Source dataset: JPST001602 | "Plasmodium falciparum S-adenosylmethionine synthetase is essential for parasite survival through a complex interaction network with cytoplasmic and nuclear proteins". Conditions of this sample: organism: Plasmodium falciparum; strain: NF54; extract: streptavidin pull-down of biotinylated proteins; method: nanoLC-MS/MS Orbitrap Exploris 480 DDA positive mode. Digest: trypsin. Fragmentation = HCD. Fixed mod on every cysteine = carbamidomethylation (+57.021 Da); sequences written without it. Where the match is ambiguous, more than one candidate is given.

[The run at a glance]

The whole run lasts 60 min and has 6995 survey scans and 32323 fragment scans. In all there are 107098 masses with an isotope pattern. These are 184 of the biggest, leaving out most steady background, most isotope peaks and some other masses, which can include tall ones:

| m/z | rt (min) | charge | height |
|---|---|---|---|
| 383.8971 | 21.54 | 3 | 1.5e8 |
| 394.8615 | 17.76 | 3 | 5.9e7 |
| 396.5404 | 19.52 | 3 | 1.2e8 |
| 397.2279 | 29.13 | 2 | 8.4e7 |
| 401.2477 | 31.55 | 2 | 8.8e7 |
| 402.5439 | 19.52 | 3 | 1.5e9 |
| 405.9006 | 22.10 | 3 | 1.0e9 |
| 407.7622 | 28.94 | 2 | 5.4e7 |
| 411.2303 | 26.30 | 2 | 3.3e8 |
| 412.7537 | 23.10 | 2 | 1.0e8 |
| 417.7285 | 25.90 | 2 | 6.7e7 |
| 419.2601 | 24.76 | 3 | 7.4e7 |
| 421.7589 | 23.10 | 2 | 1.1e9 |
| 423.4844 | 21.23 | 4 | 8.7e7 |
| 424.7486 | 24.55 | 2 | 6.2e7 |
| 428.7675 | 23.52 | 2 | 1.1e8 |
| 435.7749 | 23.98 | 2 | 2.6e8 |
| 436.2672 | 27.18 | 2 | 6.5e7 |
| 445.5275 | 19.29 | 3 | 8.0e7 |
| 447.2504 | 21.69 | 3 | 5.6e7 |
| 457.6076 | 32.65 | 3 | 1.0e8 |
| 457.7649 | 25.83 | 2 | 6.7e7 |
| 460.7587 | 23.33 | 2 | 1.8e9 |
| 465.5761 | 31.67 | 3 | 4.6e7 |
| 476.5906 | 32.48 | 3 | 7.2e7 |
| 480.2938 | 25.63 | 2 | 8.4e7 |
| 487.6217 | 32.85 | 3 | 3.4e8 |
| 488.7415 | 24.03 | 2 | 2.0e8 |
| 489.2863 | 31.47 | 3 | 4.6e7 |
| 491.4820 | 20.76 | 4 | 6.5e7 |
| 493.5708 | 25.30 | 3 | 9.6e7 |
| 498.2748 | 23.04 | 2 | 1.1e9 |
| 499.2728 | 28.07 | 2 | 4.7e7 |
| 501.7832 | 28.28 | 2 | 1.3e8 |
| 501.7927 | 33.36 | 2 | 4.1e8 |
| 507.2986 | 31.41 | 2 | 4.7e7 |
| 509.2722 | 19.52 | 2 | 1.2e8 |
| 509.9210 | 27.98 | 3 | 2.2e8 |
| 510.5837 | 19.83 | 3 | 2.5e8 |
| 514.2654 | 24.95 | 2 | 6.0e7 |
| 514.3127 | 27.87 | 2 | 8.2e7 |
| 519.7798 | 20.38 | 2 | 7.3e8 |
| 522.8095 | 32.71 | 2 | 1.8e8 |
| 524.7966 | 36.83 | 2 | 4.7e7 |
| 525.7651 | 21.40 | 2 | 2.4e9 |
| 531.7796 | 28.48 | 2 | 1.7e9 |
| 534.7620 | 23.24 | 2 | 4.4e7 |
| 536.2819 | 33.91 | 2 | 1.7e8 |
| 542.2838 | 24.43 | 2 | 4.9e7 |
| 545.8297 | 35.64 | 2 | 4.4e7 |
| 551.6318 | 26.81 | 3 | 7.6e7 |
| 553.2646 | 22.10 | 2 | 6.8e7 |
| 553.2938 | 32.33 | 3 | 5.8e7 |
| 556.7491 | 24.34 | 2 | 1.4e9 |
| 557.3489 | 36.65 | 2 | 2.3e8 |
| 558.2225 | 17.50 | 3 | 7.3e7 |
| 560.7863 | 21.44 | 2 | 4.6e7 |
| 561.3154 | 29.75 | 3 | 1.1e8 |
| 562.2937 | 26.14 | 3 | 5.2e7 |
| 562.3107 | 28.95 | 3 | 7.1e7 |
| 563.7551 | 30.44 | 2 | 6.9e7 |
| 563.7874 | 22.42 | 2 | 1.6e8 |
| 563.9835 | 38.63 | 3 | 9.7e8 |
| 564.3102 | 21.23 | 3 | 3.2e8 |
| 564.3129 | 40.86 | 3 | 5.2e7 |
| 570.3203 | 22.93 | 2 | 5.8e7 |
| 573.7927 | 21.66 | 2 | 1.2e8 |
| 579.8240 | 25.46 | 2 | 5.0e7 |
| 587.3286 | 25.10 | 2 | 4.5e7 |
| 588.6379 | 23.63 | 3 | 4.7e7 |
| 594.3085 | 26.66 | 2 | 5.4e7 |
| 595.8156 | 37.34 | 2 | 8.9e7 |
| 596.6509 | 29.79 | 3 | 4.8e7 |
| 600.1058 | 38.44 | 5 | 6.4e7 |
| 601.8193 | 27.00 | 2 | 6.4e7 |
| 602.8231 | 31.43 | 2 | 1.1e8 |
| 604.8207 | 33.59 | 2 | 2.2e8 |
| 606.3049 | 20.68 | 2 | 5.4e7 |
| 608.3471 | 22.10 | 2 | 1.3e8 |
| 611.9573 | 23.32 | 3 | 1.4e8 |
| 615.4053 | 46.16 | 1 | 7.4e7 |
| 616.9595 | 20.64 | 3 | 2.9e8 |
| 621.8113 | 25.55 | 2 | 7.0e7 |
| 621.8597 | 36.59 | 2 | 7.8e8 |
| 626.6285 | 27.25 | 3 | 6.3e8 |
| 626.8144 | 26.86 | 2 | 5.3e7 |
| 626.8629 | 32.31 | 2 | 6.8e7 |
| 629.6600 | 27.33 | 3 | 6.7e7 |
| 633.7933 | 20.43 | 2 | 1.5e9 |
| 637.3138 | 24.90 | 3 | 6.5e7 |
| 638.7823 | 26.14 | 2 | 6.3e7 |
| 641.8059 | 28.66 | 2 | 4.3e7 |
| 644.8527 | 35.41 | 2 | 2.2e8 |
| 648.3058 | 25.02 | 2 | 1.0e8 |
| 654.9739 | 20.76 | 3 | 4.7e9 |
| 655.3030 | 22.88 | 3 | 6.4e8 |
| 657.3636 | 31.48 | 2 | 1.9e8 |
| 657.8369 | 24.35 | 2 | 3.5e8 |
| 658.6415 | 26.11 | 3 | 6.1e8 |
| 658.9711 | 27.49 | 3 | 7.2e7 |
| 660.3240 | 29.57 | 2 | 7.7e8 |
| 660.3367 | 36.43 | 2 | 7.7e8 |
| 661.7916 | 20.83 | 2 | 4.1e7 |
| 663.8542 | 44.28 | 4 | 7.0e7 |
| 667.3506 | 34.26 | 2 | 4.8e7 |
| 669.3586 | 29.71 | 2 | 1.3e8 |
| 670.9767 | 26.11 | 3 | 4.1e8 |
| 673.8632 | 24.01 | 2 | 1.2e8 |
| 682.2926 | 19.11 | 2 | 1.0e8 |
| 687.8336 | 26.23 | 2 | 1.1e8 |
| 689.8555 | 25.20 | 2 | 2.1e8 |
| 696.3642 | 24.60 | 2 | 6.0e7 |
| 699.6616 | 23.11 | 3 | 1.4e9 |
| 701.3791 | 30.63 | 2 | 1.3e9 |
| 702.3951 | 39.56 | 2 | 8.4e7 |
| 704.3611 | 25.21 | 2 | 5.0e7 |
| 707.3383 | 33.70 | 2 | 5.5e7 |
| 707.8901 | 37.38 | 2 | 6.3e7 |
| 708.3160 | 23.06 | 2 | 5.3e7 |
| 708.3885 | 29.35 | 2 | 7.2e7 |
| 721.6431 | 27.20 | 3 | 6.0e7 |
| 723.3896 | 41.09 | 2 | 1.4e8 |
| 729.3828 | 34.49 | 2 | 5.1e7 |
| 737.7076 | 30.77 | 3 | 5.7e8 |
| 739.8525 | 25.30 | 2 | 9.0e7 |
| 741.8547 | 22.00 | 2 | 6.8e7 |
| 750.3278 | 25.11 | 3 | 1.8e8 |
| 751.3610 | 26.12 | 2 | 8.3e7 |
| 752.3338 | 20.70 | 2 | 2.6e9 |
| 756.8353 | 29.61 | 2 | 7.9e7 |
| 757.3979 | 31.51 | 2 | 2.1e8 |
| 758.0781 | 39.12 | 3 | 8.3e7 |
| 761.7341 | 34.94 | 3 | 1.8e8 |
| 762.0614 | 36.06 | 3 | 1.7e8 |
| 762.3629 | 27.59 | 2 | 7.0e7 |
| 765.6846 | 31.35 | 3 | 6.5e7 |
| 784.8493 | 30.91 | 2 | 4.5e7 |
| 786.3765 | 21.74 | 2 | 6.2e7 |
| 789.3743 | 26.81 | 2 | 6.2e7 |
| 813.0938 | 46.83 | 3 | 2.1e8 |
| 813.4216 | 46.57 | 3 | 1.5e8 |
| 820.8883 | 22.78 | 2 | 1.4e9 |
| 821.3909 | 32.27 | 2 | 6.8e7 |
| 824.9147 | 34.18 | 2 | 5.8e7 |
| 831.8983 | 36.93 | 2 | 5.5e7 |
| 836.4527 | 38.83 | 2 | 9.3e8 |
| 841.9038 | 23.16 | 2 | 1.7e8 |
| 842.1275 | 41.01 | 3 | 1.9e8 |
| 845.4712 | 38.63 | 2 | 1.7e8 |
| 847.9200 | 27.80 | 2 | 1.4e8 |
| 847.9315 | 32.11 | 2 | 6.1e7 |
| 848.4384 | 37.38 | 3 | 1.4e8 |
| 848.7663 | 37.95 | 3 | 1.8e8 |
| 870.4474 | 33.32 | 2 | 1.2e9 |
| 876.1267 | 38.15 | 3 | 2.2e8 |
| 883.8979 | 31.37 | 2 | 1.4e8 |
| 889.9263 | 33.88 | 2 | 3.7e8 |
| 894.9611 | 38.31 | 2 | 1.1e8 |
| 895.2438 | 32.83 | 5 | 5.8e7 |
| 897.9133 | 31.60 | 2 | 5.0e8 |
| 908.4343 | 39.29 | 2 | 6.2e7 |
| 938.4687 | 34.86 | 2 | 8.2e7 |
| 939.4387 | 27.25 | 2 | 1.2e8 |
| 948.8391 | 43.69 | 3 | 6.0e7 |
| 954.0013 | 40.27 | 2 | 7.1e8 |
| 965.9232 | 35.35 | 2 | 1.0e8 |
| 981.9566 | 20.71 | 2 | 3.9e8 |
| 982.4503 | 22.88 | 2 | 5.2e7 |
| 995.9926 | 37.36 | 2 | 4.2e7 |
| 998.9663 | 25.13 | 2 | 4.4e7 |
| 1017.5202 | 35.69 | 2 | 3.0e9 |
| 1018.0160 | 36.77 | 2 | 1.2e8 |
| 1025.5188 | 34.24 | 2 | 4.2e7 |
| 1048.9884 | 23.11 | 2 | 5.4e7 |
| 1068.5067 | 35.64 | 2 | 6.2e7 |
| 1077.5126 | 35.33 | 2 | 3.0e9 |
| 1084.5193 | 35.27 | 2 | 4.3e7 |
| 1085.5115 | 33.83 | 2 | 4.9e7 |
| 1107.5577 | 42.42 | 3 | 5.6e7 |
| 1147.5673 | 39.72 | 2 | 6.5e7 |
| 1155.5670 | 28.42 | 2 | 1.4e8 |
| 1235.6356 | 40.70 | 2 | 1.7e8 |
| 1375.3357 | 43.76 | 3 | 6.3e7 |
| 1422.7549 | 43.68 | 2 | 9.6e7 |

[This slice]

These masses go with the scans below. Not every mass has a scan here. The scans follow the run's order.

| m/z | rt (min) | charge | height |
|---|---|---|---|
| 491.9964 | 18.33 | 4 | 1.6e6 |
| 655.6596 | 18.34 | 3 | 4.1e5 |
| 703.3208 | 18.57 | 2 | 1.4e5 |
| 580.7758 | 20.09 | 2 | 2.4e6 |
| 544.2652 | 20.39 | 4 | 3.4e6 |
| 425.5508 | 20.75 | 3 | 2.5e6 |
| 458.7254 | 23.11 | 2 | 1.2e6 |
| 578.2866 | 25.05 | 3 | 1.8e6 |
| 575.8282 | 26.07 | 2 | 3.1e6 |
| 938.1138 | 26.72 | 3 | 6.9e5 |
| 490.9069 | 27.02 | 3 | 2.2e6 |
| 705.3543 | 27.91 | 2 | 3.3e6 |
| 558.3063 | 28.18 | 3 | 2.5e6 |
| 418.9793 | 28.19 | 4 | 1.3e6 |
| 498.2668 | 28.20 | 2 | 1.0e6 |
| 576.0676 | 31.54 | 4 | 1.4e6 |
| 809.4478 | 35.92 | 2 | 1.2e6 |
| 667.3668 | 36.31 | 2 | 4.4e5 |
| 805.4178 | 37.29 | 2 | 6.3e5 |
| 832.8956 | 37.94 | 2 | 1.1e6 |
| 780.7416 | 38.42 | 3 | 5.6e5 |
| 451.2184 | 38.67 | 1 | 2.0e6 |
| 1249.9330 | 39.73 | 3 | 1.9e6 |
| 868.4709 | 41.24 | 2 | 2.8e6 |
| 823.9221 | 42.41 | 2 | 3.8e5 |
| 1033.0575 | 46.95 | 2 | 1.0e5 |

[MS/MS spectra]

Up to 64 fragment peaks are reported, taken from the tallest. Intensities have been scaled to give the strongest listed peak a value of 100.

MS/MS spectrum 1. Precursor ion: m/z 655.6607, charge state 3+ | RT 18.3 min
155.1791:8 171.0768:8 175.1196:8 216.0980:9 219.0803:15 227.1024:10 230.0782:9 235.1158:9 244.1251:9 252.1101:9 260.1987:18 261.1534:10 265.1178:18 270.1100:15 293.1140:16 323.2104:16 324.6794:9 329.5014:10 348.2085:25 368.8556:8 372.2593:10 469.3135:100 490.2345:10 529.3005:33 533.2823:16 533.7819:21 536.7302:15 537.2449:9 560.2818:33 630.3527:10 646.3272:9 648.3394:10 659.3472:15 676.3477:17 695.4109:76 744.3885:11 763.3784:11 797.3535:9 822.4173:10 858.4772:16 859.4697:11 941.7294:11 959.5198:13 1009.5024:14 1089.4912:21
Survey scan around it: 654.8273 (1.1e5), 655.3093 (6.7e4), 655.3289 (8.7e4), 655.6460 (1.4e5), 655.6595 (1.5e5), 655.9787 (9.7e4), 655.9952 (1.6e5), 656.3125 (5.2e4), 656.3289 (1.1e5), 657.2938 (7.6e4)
Matched peaks: {"372.2593": "y3", "469.3135": "y4", "695.4109": "y6", "348.2085": "y6 2+", "858.4772": "y7", "959.5198": "y8", "293.1140": "b2", "797.3535": "b13 2+", "1089.4912": "b9-H2O", "265.1178": "a2", "227.1024": "PE internal", "323.2104": "PPK internal"}
Matches:
- YEDKLNNETYPEPPKK | 90%

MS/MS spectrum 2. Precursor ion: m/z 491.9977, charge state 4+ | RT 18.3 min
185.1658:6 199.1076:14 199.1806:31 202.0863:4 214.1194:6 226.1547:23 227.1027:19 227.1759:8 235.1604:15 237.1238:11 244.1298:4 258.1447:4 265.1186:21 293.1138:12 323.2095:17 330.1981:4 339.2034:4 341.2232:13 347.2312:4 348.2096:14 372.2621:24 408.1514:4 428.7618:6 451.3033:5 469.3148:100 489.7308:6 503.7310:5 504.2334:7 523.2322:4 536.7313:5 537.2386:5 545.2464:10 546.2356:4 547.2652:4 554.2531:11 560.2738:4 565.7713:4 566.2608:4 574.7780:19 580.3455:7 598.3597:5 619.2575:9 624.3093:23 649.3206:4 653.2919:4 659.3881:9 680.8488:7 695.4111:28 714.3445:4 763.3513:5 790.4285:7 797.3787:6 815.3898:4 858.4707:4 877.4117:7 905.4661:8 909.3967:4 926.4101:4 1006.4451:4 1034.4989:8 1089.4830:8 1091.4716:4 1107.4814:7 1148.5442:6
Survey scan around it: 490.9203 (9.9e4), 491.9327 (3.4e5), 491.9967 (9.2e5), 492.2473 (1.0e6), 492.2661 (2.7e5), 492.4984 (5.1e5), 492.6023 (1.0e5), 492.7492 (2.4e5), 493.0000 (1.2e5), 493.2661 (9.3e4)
The same neutral mass as scan 1, at another charge and at about the same time. The peaks in common include that scan's b2, y3, y4, y6, y6 2+ and y7.
Matched peaks: {"372.2621": "y3", "469.3148": "y4", "235.1604": "y4 2+", "598.3597": "y5", "695.4111": "y6", "348.2096": "y6 2+", "858.4707": "y7", "293.1138": "b2", "649.3206": "b5", "763.3513": "b6", "877.4117": "b7", "1006.4451": "b8", "503.7310": "b8 2+", "1107.4814": "b9", "554.2531": "b9 2+", "451.3033": "y4-H2O", "580.3455": "y5-H2O", "339.2034": "y6-H2O 2+", "1089.4830": "b9-H2O", "545.2464": "b9-H2O 2+", "265.1186": "a2", "199.1076": "PE-CO internal", "226.1547": "PK internal", "227.1027": "PE internal", "244.1298": "DK internal", "323.2095": "PPK internal"}
Matches:
- YEDKLNNETYPEPPKK | 99%

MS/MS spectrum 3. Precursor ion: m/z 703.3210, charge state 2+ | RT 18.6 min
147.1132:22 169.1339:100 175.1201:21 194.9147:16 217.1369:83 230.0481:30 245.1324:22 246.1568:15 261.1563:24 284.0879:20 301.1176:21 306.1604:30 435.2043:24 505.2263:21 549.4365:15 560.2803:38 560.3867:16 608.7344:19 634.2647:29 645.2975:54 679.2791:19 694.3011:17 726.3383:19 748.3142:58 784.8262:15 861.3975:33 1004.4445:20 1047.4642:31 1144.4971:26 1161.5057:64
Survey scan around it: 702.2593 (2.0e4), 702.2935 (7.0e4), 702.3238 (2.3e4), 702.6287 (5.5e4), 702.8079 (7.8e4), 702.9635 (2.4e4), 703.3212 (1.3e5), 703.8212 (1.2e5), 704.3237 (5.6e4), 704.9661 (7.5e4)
Matched peaks: {"147.1132": "y1", "261.1563": "y2", "505.2263": "y4", "634.2647": "y5", "748.3142": "y6", "861.3975": "y7", "1047.4642": "y9", "1161.5057": "y10", "245.1324": "b2", "217.1369": "a2", "301.1176": "NGE internal"}
Matches:
- LMNGEINEDENK | 99%

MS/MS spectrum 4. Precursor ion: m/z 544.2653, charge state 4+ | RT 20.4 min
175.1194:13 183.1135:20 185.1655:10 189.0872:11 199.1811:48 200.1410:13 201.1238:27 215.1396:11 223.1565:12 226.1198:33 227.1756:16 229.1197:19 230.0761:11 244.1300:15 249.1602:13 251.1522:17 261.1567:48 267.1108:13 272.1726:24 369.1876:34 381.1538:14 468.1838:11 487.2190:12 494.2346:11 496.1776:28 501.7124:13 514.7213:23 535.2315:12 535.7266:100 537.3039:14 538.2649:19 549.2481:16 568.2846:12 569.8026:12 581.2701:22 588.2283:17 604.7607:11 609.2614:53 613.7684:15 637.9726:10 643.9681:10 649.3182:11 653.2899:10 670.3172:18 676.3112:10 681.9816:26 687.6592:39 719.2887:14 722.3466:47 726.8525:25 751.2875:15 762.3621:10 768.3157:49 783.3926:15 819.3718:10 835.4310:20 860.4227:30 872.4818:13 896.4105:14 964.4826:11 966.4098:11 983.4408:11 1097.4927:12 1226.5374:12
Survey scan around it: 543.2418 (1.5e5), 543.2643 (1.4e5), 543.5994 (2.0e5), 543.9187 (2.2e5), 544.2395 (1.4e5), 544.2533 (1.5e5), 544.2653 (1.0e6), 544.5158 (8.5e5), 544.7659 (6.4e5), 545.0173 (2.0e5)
Matched peaks: {"261.1567": "y2", "538.2649": "y4", "653.2899": "y5", "768.3157": "y6", "896.4105": "y7", "983.4408": "y8", "1097.4927": "y9", "549.2481": "y9 2+", "1226.5374": "y10", "613.7684": "y10 2+", "670.3172": "y11 2+", "726.8525": "y12 2+", "783.3926": "y13 2+", "568.2846": "y14 3+", "649.3182": "y16 3+", "687.6592": "y17 3+", "229.1197": "b2", "609.2614": "b5", "722.3466": "b6", "835.4310": "b7", "244.1300": "y2-NH3", "751.2875": "y6-NH3", "966.4098": "y8-NH3", "604.7607": "y10-H2O 2+", "201.1238": "a2", "581.2701": "a5", "199.1811": "II-CO internal", "223.1565": "HI-CO internal", "227.1756": "II internal", "230.0761": "DN internal", "251.1522": "HI internal", "267.1108": "EH internal", "381.1538": "NEH internal", "494.2346": "NEHI internal", "496.1776": "DNEH internal"}
Matches:
- LDNEHIIIENSKDDNYNK | 99%

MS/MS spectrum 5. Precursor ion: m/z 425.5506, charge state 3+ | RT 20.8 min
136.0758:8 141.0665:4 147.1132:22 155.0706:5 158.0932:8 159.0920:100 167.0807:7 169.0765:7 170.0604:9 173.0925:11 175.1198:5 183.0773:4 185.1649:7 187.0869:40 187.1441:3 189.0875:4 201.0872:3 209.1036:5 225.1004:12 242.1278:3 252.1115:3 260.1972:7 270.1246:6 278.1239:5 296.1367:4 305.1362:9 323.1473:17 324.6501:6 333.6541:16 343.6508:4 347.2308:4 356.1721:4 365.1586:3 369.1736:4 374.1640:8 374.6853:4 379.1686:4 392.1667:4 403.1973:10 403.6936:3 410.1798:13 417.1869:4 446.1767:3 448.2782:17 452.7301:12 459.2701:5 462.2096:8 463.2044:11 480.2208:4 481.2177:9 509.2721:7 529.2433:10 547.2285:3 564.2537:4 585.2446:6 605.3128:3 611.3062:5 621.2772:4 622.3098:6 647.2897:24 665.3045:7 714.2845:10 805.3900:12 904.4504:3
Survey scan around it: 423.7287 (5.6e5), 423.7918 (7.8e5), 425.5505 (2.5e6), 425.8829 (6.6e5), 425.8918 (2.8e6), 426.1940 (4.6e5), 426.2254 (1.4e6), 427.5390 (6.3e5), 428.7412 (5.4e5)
Matched peaks: {"147.1132": "y1", "260.1972": "y2", "347.2308": "y3", "448.2782": "y4", "356.1721": "b3", "585.2446": "b5", "714.2845": "b6"}
Matches:
- AFHNDEITSIK | 90%

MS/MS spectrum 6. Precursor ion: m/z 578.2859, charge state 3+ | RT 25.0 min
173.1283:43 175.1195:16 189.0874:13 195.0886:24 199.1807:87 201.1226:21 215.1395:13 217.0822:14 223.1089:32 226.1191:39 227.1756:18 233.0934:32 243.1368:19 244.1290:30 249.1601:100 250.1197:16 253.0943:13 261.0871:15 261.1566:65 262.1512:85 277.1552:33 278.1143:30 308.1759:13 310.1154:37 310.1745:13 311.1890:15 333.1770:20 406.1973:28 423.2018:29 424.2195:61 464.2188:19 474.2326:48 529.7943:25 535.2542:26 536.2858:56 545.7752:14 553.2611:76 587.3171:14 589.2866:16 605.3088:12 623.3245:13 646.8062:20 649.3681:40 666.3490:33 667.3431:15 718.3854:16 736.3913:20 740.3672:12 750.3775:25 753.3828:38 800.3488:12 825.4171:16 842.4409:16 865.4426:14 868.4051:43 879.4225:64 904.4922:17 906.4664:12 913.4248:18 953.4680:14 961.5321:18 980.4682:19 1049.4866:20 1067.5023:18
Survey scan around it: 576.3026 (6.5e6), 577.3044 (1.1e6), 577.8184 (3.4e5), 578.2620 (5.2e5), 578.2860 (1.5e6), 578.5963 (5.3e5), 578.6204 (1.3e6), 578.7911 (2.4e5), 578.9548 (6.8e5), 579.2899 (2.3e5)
Matched peaks: {"261.1566": "y2", "424.2195": "y3", "553.2611": "y4", "666.3490": "y5", "753.3828": "y6", "868.4051": "y7", "227.1756": "b2", "536.2858": "b5", "649.3681": "b6", "865.4426": "b8", "980.4682": "b9", "1067.5023": "b10", "244.1290": "y2-NH3", "535.2542": "y4-H2O", "718.3854": "b7-H2O", "1049.4866": "b10-H2O", "199.1807": "a2", "310.1154": "GHD internal", "406.1973": "LEY internal", "423.2018": "LGHD internal"}
Matches:
- LLGHDISEDSLEYNK | 99%

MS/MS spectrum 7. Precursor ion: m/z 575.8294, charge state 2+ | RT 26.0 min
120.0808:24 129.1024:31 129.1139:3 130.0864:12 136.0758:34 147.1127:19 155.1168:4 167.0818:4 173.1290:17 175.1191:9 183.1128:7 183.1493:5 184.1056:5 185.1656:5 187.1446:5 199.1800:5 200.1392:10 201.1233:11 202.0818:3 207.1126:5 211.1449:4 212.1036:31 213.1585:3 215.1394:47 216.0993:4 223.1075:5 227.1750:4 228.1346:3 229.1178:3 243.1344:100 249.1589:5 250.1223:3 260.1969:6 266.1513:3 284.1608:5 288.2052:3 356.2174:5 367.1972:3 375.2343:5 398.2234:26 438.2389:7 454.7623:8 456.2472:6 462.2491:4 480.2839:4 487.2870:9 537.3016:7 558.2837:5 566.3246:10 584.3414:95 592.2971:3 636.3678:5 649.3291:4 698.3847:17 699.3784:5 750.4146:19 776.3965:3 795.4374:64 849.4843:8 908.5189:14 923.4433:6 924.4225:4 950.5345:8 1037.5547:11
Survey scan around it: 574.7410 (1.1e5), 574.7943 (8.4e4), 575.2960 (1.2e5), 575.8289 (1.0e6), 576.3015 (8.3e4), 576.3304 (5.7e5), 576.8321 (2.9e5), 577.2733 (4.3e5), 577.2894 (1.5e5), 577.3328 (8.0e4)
Matched peaks: {"147.1127": "y1", "487.2870": "y5", "584.3414": "y6", "698.3847": "y7", "795.4374": "y8", "398.2234": "y8 2+", "908.5189": "y9", "454.7623": "y9 2+", "1037.5547": "y10", "243.1344": "b2", "356.2174": "b3", "129.1024": "y1-H2O", "130.0864": "y1-NH3", "200.1392": "y2-H2O", "201.1233": "y2-NH3", "566.3246": "y6-H2O", "284.1608": "y6-NH3 2+", "215.1394": "a2", "183.1493": "LP-CO internal", "211.1449": "LP internal", "212.1036": "PN internal", "367.1972": "PPTA internal"}
Matches:
- IELPNPPTAAK | 99%

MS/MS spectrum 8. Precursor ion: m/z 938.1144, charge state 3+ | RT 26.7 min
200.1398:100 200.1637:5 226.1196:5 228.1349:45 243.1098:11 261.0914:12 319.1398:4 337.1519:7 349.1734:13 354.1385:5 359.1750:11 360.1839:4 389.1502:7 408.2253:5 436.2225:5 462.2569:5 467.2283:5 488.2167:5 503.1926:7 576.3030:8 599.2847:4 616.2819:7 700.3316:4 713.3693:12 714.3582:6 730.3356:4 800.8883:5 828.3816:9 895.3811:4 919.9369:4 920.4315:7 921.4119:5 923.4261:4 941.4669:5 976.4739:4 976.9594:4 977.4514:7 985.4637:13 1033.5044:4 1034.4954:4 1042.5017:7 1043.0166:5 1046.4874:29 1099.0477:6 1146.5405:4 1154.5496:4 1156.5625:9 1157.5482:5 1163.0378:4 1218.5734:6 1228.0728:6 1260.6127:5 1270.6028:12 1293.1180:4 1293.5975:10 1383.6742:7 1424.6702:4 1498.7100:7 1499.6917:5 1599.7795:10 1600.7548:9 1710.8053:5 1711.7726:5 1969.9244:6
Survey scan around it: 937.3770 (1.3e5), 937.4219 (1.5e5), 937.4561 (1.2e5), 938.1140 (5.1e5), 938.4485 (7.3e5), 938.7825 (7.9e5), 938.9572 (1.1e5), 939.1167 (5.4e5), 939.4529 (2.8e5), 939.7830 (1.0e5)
Matched peaks: {"349.1734": "y3", "462.2569": "y4", "576.3030": "y5", "713.3693": "y6", "828.3816": "y7", "941.4669": "y8", "1156.5625": "y10", "1270.6028": "y11", "1383.6742": "y12", "1498.7100": "y13", "1599.7795": "y14", "1969.9244": "y17", "985.4637": "y17 2+", "1099.0477": "y19 2+", "1163.0378": "y20 2+", "1293.1180": "y22 2+", "228.1349": "b2", "359.1750": "b3", "488.2167": "b4", "616.2819": "b5", "1710.8053": "y15-NH3", "919.9369": "y16-NH3 2+", "976.4739": "y17-H2O 2+", "976.9594": "y17-NH3 2+", "1033.5044": "y18-NH3 2+", "1154.5496": "y20-NH3 2+", "1218.5734": "y21-H2O 2+", "200.1398": "a2", "243.1098": "QN internal", "261.0914": "ME internal", "389.1502": "MEQ internal", "503.1926": "MEQN internal", "920.4315": "y16-NH3 2+ isotope"}
Matches:
- NIMEQNINQQTDINSQLDHNISDK | 99%

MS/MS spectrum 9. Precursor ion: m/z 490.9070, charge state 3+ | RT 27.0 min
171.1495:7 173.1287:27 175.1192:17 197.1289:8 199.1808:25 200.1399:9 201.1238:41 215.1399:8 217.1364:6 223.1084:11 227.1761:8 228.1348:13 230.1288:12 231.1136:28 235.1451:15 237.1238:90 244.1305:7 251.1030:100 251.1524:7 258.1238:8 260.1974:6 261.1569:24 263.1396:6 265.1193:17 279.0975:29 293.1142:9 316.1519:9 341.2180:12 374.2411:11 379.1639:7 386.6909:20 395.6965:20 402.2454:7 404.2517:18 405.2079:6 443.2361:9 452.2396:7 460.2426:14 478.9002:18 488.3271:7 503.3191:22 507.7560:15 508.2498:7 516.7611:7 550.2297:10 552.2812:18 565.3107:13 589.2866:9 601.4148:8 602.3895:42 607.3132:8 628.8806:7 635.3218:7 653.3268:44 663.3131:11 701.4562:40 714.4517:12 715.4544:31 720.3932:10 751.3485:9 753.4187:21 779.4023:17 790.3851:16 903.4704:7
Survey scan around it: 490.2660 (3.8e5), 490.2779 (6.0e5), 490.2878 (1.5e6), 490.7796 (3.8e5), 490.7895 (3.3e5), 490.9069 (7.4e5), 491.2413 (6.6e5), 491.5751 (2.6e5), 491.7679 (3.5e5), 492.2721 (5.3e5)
Matched peaks: {"175.1192": "y1", "405.2079": "y3", "552.2812": "y4", "653.3268": "y5", "790.3851": "y6", "395.6965": "y6 2+", "903.4704": "y7", "452.2396": "y7 2+", "516.7611": "y8 2+", "635.3218": "y5-H2O", "386.6909": "y6-H2O 2+", "443.2361": "y7-H2O 2+", "507.7560": "y8-H2O 2+", "508.2498": "y8-NH3 2+", "589.2866": "y9-H2O 2+", "258.1238": "b2-H2O", "550.2297": "b4-H2O", "663.3131": "b5-H2O"}
Matches:
- QFYELHTFTER | 99%
Probable co-eluting peptide: DYVVVSGLK/2 at m/z 490.28, with y2 260.1974, b2 279.0975, y4 404.2517, y5 503.3191, y6 602.3895, y7 701.4562

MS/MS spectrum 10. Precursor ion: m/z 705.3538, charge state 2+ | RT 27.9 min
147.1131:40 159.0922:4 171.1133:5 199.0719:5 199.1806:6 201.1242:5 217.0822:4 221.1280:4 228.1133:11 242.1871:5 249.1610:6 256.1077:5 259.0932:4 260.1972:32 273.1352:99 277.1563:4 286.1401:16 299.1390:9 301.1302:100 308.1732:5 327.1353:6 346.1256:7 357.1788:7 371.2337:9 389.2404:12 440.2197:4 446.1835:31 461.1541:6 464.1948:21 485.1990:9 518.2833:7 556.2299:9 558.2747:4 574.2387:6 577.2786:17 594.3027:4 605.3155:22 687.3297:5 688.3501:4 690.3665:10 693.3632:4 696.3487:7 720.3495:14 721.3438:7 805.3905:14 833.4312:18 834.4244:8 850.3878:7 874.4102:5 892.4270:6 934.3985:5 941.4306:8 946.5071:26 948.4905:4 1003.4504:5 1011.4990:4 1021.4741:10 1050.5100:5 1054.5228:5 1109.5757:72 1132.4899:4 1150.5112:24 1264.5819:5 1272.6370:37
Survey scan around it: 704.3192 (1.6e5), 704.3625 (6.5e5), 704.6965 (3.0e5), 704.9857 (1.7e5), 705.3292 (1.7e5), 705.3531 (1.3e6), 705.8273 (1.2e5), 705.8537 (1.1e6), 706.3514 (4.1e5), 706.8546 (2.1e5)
Matched peaks: {"147.1131": "y1", "260.1972": "y2", "389.2404": "y3", "518.2833": "y4", "605.3155": "y5", "720.3495": "y6", "833.4312": "y7", "946.5071": "y8", "1109.5757": "y9", "1272.6370": "y10", "301.1302": "b2", "464.1948": "b3", "577.2786": "b4", "690.3665": "b5", "805.3905": "b6", "892.4270": "b7", "1021.4741": "b8", "1150.5112": "b9", "242.1871": "y2-H2O", "371.2337": "y3-H2O", "446.1835": "b3-H2O", "874.4102": "b7-H2O", "1003.4504": "b8-H2O", "1132.4899": "b9-H2O", "273.1352": "a2", "696.3487": "parent-H2O 2+", "199.0719": "SE-H2O internal", "217.0822": "SE internal", "249.1610": "YL-CO internal", "259.0932": "EE internal", "277.1563": "YL internal", "299.1390": "YY-CO internal", "327.1353": "YY internal", "346.1256": "SEE internal", "440.2197": "YYL internal", "461.1541": "DSEE internal"}
Matches:
- HYYLLDSEELK | 99%

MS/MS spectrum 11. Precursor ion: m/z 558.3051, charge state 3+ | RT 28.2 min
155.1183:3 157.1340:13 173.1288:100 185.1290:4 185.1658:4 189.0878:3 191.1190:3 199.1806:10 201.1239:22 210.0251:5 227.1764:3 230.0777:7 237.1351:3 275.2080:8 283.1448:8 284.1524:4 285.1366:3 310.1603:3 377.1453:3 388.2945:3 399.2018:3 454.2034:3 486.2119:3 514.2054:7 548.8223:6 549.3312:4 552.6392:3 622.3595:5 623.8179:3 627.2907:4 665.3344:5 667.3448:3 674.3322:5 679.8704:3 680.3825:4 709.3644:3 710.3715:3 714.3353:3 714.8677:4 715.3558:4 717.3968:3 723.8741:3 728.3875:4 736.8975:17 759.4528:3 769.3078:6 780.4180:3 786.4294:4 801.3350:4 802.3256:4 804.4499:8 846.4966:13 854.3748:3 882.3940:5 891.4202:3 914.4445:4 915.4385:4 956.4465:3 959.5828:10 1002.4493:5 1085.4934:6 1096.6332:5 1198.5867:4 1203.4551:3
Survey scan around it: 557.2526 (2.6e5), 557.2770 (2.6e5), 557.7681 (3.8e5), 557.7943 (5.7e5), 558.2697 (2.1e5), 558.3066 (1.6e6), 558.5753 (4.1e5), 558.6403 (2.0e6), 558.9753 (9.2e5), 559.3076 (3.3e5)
Matched peaks: {"275.2080": "y2", "388.2945": "y3", "759.4528": "y6", "846.4966": "y7", "959.5828": "y8", "1096.6332": "y9", "548.8223": "y9 2+", "622.3595": "y10 2+", "679.8704": "y11 2+", "736.8975": "y12 2+", "786.4294": "y13 2+", "201.1239": "b2", "914.4445": "b8", "728.3875": "y12-NH3 2+", "173.1288": "a2", "230.0777": "ND internal", "285.1366": "FH internal", "377.1453": "NDF internal", "514.2054": "NDFH internal"}
Matches:
- TVNDFHLSLEEIKK | 99%

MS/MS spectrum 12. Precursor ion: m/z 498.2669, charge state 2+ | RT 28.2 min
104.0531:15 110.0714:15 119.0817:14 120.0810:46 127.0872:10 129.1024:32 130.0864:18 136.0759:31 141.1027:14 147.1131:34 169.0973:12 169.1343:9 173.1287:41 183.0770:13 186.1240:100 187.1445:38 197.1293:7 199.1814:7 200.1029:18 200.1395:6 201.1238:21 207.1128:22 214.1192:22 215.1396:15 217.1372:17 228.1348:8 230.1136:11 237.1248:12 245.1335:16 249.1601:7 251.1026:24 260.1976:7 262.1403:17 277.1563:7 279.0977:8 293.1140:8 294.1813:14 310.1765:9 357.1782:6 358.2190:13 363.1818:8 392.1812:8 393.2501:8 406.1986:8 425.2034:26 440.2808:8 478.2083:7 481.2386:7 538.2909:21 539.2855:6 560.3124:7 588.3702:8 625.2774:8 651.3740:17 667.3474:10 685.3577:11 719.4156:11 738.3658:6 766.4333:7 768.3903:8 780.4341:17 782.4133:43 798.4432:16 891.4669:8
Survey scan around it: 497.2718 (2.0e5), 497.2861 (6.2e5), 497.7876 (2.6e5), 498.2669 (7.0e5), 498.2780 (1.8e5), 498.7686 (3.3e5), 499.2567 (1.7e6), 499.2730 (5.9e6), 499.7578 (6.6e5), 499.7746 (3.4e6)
Matched peaks: {"147.1131": "y1", "262.1403": "y2", "425.2034": "y3", "538.2909": "y4", "651.3740": "y5", "782.4133": "y6", "214.1192": "b2", "129.1024": "y1-H2O", "130.0864": "y1-NH3", "186.1240": "a2", "358.2190": "MLL internal", "392.1812": "LYD internal", "104.0531": "immonium M", "136.0759": "immonium Y"}
Matches:
- NVMLLYDK | 99%

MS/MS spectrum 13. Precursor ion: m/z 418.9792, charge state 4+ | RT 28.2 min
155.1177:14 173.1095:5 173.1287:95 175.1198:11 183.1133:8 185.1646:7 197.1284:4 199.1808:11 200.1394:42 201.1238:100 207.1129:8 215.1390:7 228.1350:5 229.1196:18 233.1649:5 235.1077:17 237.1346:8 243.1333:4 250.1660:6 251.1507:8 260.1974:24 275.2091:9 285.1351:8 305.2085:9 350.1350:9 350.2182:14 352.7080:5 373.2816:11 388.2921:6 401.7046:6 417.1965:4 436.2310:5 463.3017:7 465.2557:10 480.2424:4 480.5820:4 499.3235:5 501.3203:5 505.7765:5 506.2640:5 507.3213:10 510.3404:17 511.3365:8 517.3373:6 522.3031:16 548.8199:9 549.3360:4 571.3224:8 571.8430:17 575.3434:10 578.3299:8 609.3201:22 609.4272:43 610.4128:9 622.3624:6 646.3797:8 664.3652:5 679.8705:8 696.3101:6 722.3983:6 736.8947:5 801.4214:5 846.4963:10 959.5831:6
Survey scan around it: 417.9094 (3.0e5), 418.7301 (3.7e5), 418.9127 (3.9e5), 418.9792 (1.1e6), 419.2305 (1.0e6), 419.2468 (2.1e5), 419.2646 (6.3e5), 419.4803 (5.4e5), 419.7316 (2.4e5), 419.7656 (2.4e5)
The same neutral mass as scan 11, in a different charge state and at about the same time. The peaks in common include scan 11's y2, y3, y7, y8, y9 2+, y10 2+, y11 2+ and y12 2+.
Matched peaks: {"275.2091": "y2", "388.2921": "y3", "517.3373": "y4", "646.3797": "y5", "846.4963": "y7", "959.5831": "y8", "548.8199": "y9 2+", "622.3624": "y10 2+", "679.8705": "y11 2+", "736.8947": "y12 2+", "201.1238": "b2", "499.3235": "y4-H2O", "250.1660": "y4-H2O 2+", "183.1133": "b2-H2O", "696.3101": "b6-H2O", "173.1287": "a2"}
Matches:
- TVNDFHLSLEEIKK | 99%

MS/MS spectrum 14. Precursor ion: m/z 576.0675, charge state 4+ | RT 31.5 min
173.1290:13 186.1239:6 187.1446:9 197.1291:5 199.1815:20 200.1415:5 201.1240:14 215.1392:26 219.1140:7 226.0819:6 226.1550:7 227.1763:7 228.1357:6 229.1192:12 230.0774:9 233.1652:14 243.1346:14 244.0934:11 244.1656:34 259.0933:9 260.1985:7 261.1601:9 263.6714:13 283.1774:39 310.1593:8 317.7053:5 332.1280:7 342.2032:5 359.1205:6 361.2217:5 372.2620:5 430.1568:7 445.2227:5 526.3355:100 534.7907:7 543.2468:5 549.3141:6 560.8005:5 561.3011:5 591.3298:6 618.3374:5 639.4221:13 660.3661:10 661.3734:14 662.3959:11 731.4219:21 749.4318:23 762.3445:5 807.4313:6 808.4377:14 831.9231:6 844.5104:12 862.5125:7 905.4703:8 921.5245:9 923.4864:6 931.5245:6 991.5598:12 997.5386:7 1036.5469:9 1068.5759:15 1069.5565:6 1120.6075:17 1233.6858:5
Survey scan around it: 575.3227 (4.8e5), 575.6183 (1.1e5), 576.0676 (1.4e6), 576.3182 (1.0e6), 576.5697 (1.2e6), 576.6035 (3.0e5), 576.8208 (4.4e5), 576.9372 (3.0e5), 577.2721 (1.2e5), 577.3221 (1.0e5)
Matched peaks: {"244.1656": "y2", "372.2620": "y3", "526.3355": "y5", "263.6714": "y5 2+", "639.4221": "y6", "997.5386": "y9", "1068.5759": "y10", "534.7907": "y10 2+", "591.3298": "y11 2+", "227.1763": "b2", "549.3141": "b5", "662.3959": "b6", "749.4318": "b7", "862.5125": "b8", "991.5598": "b9", "1120.6075": "b10", "560.8005": "b10 2+", "1233.6858": "b11", "831.9231": "b15 2+", "226.1550": "y2-H2O", "731.4219": "b7-H2O", "844.5104": "b8-H2O", "1069.5565": "b20-NH3 2+", "199.1815": "a2", "173.1290": "LS-CO internal", "186.1239": "GK internal", "201.1240": "LS internal", "215.1392": "IE-CO internal", "226.0819": "NE-H2O internal", "230.0774": "DN internal", "243.1346": "IE internal", "244.0934": "NE internal", "259.0933": "EE internal", "283.1774": "PGK internal", "359.1205": "DNE internal", "430.1568": "ADNE internal", "561.3011": "b10 2+ isotope"}
Matches:
- ILQHGLSIEELADNELPGKPK | 99%

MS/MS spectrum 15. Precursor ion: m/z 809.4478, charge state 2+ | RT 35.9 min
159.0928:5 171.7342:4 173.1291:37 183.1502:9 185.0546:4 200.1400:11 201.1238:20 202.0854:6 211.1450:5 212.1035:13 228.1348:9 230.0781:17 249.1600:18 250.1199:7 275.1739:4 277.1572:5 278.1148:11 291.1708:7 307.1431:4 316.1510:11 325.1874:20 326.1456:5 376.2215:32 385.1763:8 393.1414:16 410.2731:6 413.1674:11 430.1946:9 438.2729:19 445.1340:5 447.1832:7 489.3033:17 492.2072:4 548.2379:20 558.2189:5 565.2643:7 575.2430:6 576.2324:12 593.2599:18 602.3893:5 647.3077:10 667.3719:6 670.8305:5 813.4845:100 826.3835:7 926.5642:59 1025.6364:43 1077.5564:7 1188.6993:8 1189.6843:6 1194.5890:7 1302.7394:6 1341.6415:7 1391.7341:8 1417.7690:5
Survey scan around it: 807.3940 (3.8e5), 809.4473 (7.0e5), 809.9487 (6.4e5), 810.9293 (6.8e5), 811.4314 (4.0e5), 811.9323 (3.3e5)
Matched peaks: {"275.1739": "y2", "376.2215": "y3", "489.3033": "y4", "602.3893": "y5", "813.4845": "y7", "926.5642": "y8", "1025.6364": "y9", "1188.6993": "y10", "1302.7394": "y11", "1417.7690": "y12", "201.1238": "b2", "316.1510": "b3", "430.1946": "b4", "593.2599": "b5", "413.1674": "b4-NH3", "575.2430": "b5-H2O", "576.2324": "b5-NH3", "173.1291": "a2", "565.2643": "a5", "183.1502": "LP-CO internal", "200.1400": "NI-CO internal", "211.1450": "LP internal", "212.1035": "PN internal", "228.1348": "NI internal", "230.0781": "DN internal", "250.1199": "NY-CO internal", "278.1148": "NY internal", "325.1874": "LPN internal", "393.1414": "DNY internal", "438.2729": "LPNI internal", "492.2072": "DNYV internal"}
Matches:
- SLDNYVLPNIITQK | 99%

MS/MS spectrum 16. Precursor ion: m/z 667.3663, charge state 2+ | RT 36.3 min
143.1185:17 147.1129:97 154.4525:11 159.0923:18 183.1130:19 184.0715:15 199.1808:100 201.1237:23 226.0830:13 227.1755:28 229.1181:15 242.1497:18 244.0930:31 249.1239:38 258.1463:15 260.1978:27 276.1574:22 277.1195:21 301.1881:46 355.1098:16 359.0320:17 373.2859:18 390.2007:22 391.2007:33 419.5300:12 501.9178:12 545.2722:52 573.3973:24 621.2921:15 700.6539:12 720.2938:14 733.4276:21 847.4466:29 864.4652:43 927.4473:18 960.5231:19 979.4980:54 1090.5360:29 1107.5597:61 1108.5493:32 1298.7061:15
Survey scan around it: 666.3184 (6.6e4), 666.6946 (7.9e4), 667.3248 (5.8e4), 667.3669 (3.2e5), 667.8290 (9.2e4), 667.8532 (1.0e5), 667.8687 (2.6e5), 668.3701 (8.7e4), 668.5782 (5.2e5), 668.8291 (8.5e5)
Matched peaks: {"147.1129": "y1", "260.1978": "y2", "373.2859": "y3", "573.3973": "y5", "733.4276": "y6", "864.4652": "y7", "979.4980": "y8", "1107.5597": "y9", "227.1755": "b2", "847.4466": "y7-NH3", "1090.5360": "y9-NH3", "545.2722": "y9-H2O 2+", "199.1808": "a2", "183.1130": "SI-H2O internal", "201.1237": "SI internal", "242.1497": "LQ internal", "244.0930": "QD internal"}
Matches:
- LLQDMCSILLK | 99%

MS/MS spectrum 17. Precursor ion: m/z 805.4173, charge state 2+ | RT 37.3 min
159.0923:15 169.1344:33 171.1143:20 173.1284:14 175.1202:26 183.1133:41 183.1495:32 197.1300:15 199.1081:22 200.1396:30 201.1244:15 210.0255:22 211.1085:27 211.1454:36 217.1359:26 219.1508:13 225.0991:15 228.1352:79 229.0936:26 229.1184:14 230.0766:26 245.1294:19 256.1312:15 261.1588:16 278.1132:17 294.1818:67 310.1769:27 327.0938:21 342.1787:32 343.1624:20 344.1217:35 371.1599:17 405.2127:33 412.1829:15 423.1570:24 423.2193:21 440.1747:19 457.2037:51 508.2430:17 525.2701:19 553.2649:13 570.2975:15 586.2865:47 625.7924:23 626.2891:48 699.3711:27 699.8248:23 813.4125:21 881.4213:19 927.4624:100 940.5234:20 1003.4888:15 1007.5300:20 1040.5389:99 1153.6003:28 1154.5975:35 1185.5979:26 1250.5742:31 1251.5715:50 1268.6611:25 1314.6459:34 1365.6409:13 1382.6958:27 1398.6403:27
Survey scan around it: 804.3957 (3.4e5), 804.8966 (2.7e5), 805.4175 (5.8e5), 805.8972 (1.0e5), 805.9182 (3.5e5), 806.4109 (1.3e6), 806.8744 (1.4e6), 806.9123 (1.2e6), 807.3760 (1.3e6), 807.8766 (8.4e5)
Matched peaks: {"294.1818": "y2", "423.2193": "y3", "586.2865": "y4", "699.3711": "y5", "813.4125": "y6", "927.4624": "y7", "1040.5389": "y8", "1268.6611": "y10", "1382.6958": "y11", "228.1352": "b2", "342.1787": "b3", "457.2037": "b4", "570.2975": "b5", "405.2127": "y3-H2O", "211.1085": "b2-NH3", "440.1747": "b4-NH3", "553.2649": "b5-NH3", "1007.5300": "b9-NH3", "200.1396": "a2", "201.1244": "DL-CO internal", "229.0936": "NN internal", "229.1184": "DL internal", "230.0766": "ND internal", "343.1624": "NDL internal", "344.1217": "NND internal"}
Matches:
- LNNDLLNNLYEFK | 99%

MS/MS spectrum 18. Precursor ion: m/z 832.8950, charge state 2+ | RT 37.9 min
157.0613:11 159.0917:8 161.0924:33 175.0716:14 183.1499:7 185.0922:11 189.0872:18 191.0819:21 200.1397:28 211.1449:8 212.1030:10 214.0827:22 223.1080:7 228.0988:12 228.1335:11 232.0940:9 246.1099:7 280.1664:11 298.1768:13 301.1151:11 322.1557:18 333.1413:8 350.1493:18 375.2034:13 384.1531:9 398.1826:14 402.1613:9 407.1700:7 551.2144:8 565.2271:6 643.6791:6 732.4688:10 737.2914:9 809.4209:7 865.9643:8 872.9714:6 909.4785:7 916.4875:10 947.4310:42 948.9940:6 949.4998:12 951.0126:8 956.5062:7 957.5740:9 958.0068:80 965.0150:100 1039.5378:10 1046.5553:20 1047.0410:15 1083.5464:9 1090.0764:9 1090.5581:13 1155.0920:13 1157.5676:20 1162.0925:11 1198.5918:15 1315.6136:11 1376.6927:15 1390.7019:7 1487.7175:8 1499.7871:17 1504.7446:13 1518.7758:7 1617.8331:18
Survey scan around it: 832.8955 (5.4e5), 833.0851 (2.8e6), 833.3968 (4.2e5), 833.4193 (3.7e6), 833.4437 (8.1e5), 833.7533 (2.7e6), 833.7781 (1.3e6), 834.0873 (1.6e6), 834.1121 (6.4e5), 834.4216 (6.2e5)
Matched peaks: {"551.2144": "y4", "737.2914": "y5", "947.4310": "y7", "1157.5676": "y9", "1315.6136": "y11", "350.1493": "b2", "407.1700": "b3", "322.1557": "a2", "159.0917": "immonium W"}
Matches:
- YWGTPIPIWCDEK | 90%

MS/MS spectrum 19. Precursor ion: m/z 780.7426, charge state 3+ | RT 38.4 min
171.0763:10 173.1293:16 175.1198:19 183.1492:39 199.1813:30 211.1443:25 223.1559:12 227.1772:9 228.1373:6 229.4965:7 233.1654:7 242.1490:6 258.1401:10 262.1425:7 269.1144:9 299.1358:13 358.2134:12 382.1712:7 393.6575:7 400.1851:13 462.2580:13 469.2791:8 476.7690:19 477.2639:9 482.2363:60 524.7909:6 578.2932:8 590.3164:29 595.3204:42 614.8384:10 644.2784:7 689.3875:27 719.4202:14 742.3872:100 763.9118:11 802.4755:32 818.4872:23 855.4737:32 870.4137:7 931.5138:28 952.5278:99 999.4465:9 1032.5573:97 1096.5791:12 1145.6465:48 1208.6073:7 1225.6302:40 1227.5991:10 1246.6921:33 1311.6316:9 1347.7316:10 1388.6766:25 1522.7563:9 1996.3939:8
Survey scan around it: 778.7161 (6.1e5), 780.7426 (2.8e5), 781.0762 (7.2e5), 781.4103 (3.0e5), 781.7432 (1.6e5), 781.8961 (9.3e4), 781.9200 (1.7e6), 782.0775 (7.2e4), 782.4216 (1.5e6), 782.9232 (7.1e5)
Matched peaks: {"175.1198": "y1", "482.2363": "y4", "595.3204": "y5", "742.3872": "y6", "855.4737": "y7", "952.5278": "y8", "476.7690": "y8 2+", "227.1772": "b2", "469.2791": "b4", "719.4202": "b6", "818.4872": "b7", "1096.5791": "b9", "1225.6302": "b10", "1388.6766": "b11", "578.2932": "y5-NH3", "1227.5991": "y10-NH3", "1208.6073": "b10-NH3", "199.1813": "a2", "183.1492": "PL-CO internal", "211.1443": "PL internal", "242.1490": "LQ internal", "358.2134": "PLF internal"}
Matches:
- LLQNIHVYDEYPLFIGYSR | 99%

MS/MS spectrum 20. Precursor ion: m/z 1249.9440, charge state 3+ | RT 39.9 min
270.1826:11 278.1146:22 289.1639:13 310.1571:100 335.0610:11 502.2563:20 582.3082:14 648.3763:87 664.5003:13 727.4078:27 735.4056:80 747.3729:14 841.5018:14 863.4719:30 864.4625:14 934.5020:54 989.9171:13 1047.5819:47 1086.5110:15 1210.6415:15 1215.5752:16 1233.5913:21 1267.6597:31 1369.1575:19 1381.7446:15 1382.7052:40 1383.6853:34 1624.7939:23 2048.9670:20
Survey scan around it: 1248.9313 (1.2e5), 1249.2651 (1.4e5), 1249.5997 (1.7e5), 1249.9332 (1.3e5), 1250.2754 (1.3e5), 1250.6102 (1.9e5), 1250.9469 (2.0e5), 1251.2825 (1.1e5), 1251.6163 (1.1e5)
Matched peaks: none made
Matches: no reliable match

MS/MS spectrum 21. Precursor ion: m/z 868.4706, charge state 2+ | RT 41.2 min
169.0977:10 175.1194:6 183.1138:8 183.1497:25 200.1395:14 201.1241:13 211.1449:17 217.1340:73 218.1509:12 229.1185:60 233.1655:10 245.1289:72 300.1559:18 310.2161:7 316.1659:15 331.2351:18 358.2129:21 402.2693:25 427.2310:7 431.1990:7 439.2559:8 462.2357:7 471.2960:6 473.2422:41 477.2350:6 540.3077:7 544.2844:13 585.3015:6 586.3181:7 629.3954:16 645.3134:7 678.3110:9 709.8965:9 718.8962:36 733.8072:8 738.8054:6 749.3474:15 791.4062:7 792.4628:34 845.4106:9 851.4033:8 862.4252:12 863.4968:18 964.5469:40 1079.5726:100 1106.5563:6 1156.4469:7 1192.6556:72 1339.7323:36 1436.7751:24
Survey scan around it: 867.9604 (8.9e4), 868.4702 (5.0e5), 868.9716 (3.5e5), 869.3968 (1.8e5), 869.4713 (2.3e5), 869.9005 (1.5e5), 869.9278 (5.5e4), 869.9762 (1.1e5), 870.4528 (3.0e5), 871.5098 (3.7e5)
Matched peaks: {"218.1509": "y2", "331.2351": "y3", "402.2693": "y4", "629.3954": "y6", "792.4628": "y7", "863.4968": "y8", "964.5469": "y9", "1079.5726": "y10", "1192.6556": "y11", "1339.7323": "y12", "1436.7751": "y13", "718.8962": "y13 2+", "229.1185": "b2", "300.1559": "b3", "544.2844": "b5", "200.1395": "y2-H2O", "709.8965": "y13-H2O 2+", "201.1241": "a2", "169.0977": "AP internal", "217.1340": "PF-CO internal", "245.1289": "PF internal", "316.1659": "APF internal", "358.2129": "PFI internal", "462.2357": "AYNL internal", "473.2422": "PFID internal", "477.2350": "FIDT internal"}
Matches:
- LDAPFIDTAYNLALAK | 99%

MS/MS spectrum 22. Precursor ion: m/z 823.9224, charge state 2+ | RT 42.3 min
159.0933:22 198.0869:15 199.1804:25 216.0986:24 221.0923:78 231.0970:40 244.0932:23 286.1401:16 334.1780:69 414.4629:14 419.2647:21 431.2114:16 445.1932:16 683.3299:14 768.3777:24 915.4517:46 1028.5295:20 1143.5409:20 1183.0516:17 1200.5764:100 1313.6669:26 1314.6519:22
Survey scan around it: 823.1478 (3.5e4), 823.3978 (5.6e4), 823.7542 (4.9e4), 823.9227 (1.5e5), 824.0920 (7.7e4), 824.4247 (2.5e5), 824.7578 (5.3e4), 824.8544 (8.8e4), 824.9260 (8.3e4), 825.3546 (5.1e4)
Matched peaks: {"768.3777": "y6", "915.4517": "y7", "1028.5295": "y8", "1143.5409": "y9", "1200.5764": "y10", "1313.6669": "y11", "221.0923": "b2", "334.1780": "b3", "286.1401": "IGD internal"}
Matches:
- YGLIGDIFSYEELK | 99%

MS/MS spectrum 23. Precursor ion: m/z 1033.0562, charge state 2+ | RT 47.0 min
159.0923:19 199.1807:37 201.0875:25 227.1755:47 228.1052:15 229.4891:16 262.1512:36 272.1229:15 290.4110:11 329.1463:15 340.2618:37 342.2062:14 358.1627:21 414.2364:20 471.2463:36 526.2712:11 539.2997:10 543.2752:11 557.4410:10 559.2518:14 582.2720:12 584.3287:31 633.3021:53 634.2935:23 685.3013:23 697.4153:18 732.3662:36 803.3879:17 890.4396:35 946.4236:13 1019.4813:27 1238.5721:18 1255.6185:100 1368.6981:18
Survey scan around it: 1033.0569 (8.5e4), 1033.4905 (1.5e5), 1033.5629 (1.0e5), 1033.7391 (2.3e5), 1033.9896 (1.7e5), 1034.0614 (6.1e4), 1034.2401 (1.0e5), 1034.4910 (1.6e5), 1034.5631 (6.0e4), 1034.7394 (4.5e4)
Matched peaks: {"685.3013": "y5", "946.4236": "y7", "1255.6185": "y10", "1368.6981": "y11", "227.1755": "b2", "340.2618": "b3", "697.4153": "b6", "1238.5721": "y10-NH3", "199.1807": "a2", "342.2062": "LID internal", "358.1627": "IDE internal", "471.2463": "LIDE internal"}
Matches:
- LILIDEIPVLNFCYNTK | 90%

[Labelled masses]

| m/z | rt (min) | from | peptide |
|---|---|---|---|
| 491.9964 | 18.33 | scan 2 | YEDKLNNETYPEPPKK |
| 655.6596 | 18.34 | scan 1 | YEDKLNNETYPEPPKK |
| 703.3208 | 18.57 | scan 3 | LMNGEINEDENK |
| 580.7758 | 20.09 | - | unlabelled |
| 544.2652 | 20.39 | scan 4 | LDNEHIIIENSKDDNYNK |
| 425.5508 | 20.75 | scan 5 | AFHNDEITSIK |
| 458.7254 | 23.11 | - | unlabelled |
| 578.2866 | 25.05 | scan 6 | LLGHDISEDSLEYNK |
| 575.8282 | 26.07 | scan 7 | IELPNPPTAAK |
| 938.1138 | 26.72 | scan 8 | NIMEQNINQQTDINSQLDHNISDK |
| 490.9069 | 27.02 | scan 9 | QFYELHTFTER |
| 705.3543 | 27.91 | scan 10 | HYYLLDSEELK |
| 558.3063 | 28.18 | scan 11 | TVNDFHLSLEEIKK |
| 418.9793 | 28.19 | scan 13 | TVNDFHLSLEEIKK |
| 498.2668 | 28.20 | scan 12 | NVMLLYDK |
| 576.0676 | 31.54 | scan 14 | ILQHGLSIEELADNELPGKPK |
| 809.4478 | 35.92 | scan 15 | SLDNYVLPNIITQK |
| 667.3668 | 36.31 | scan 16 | LLQDMCSILLK |
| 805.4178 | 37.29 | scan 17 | LNNDLLNNLYEFK |
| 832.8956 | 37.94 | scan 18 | YWGTPIPIWCDEK |
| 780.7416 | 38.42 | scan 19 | LLQNIHVYDEYPLFIGYSR |
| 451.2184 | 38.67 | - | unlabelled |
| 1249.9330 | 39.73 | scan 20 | unlabelled |
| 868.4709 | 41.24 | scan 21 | LDAPFIDTAYNLALAK |
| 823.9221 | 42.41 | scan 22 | YGLIGDIFSYEELK |
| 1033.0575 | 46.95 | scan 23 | LILIDEIPVLNFCYNTK |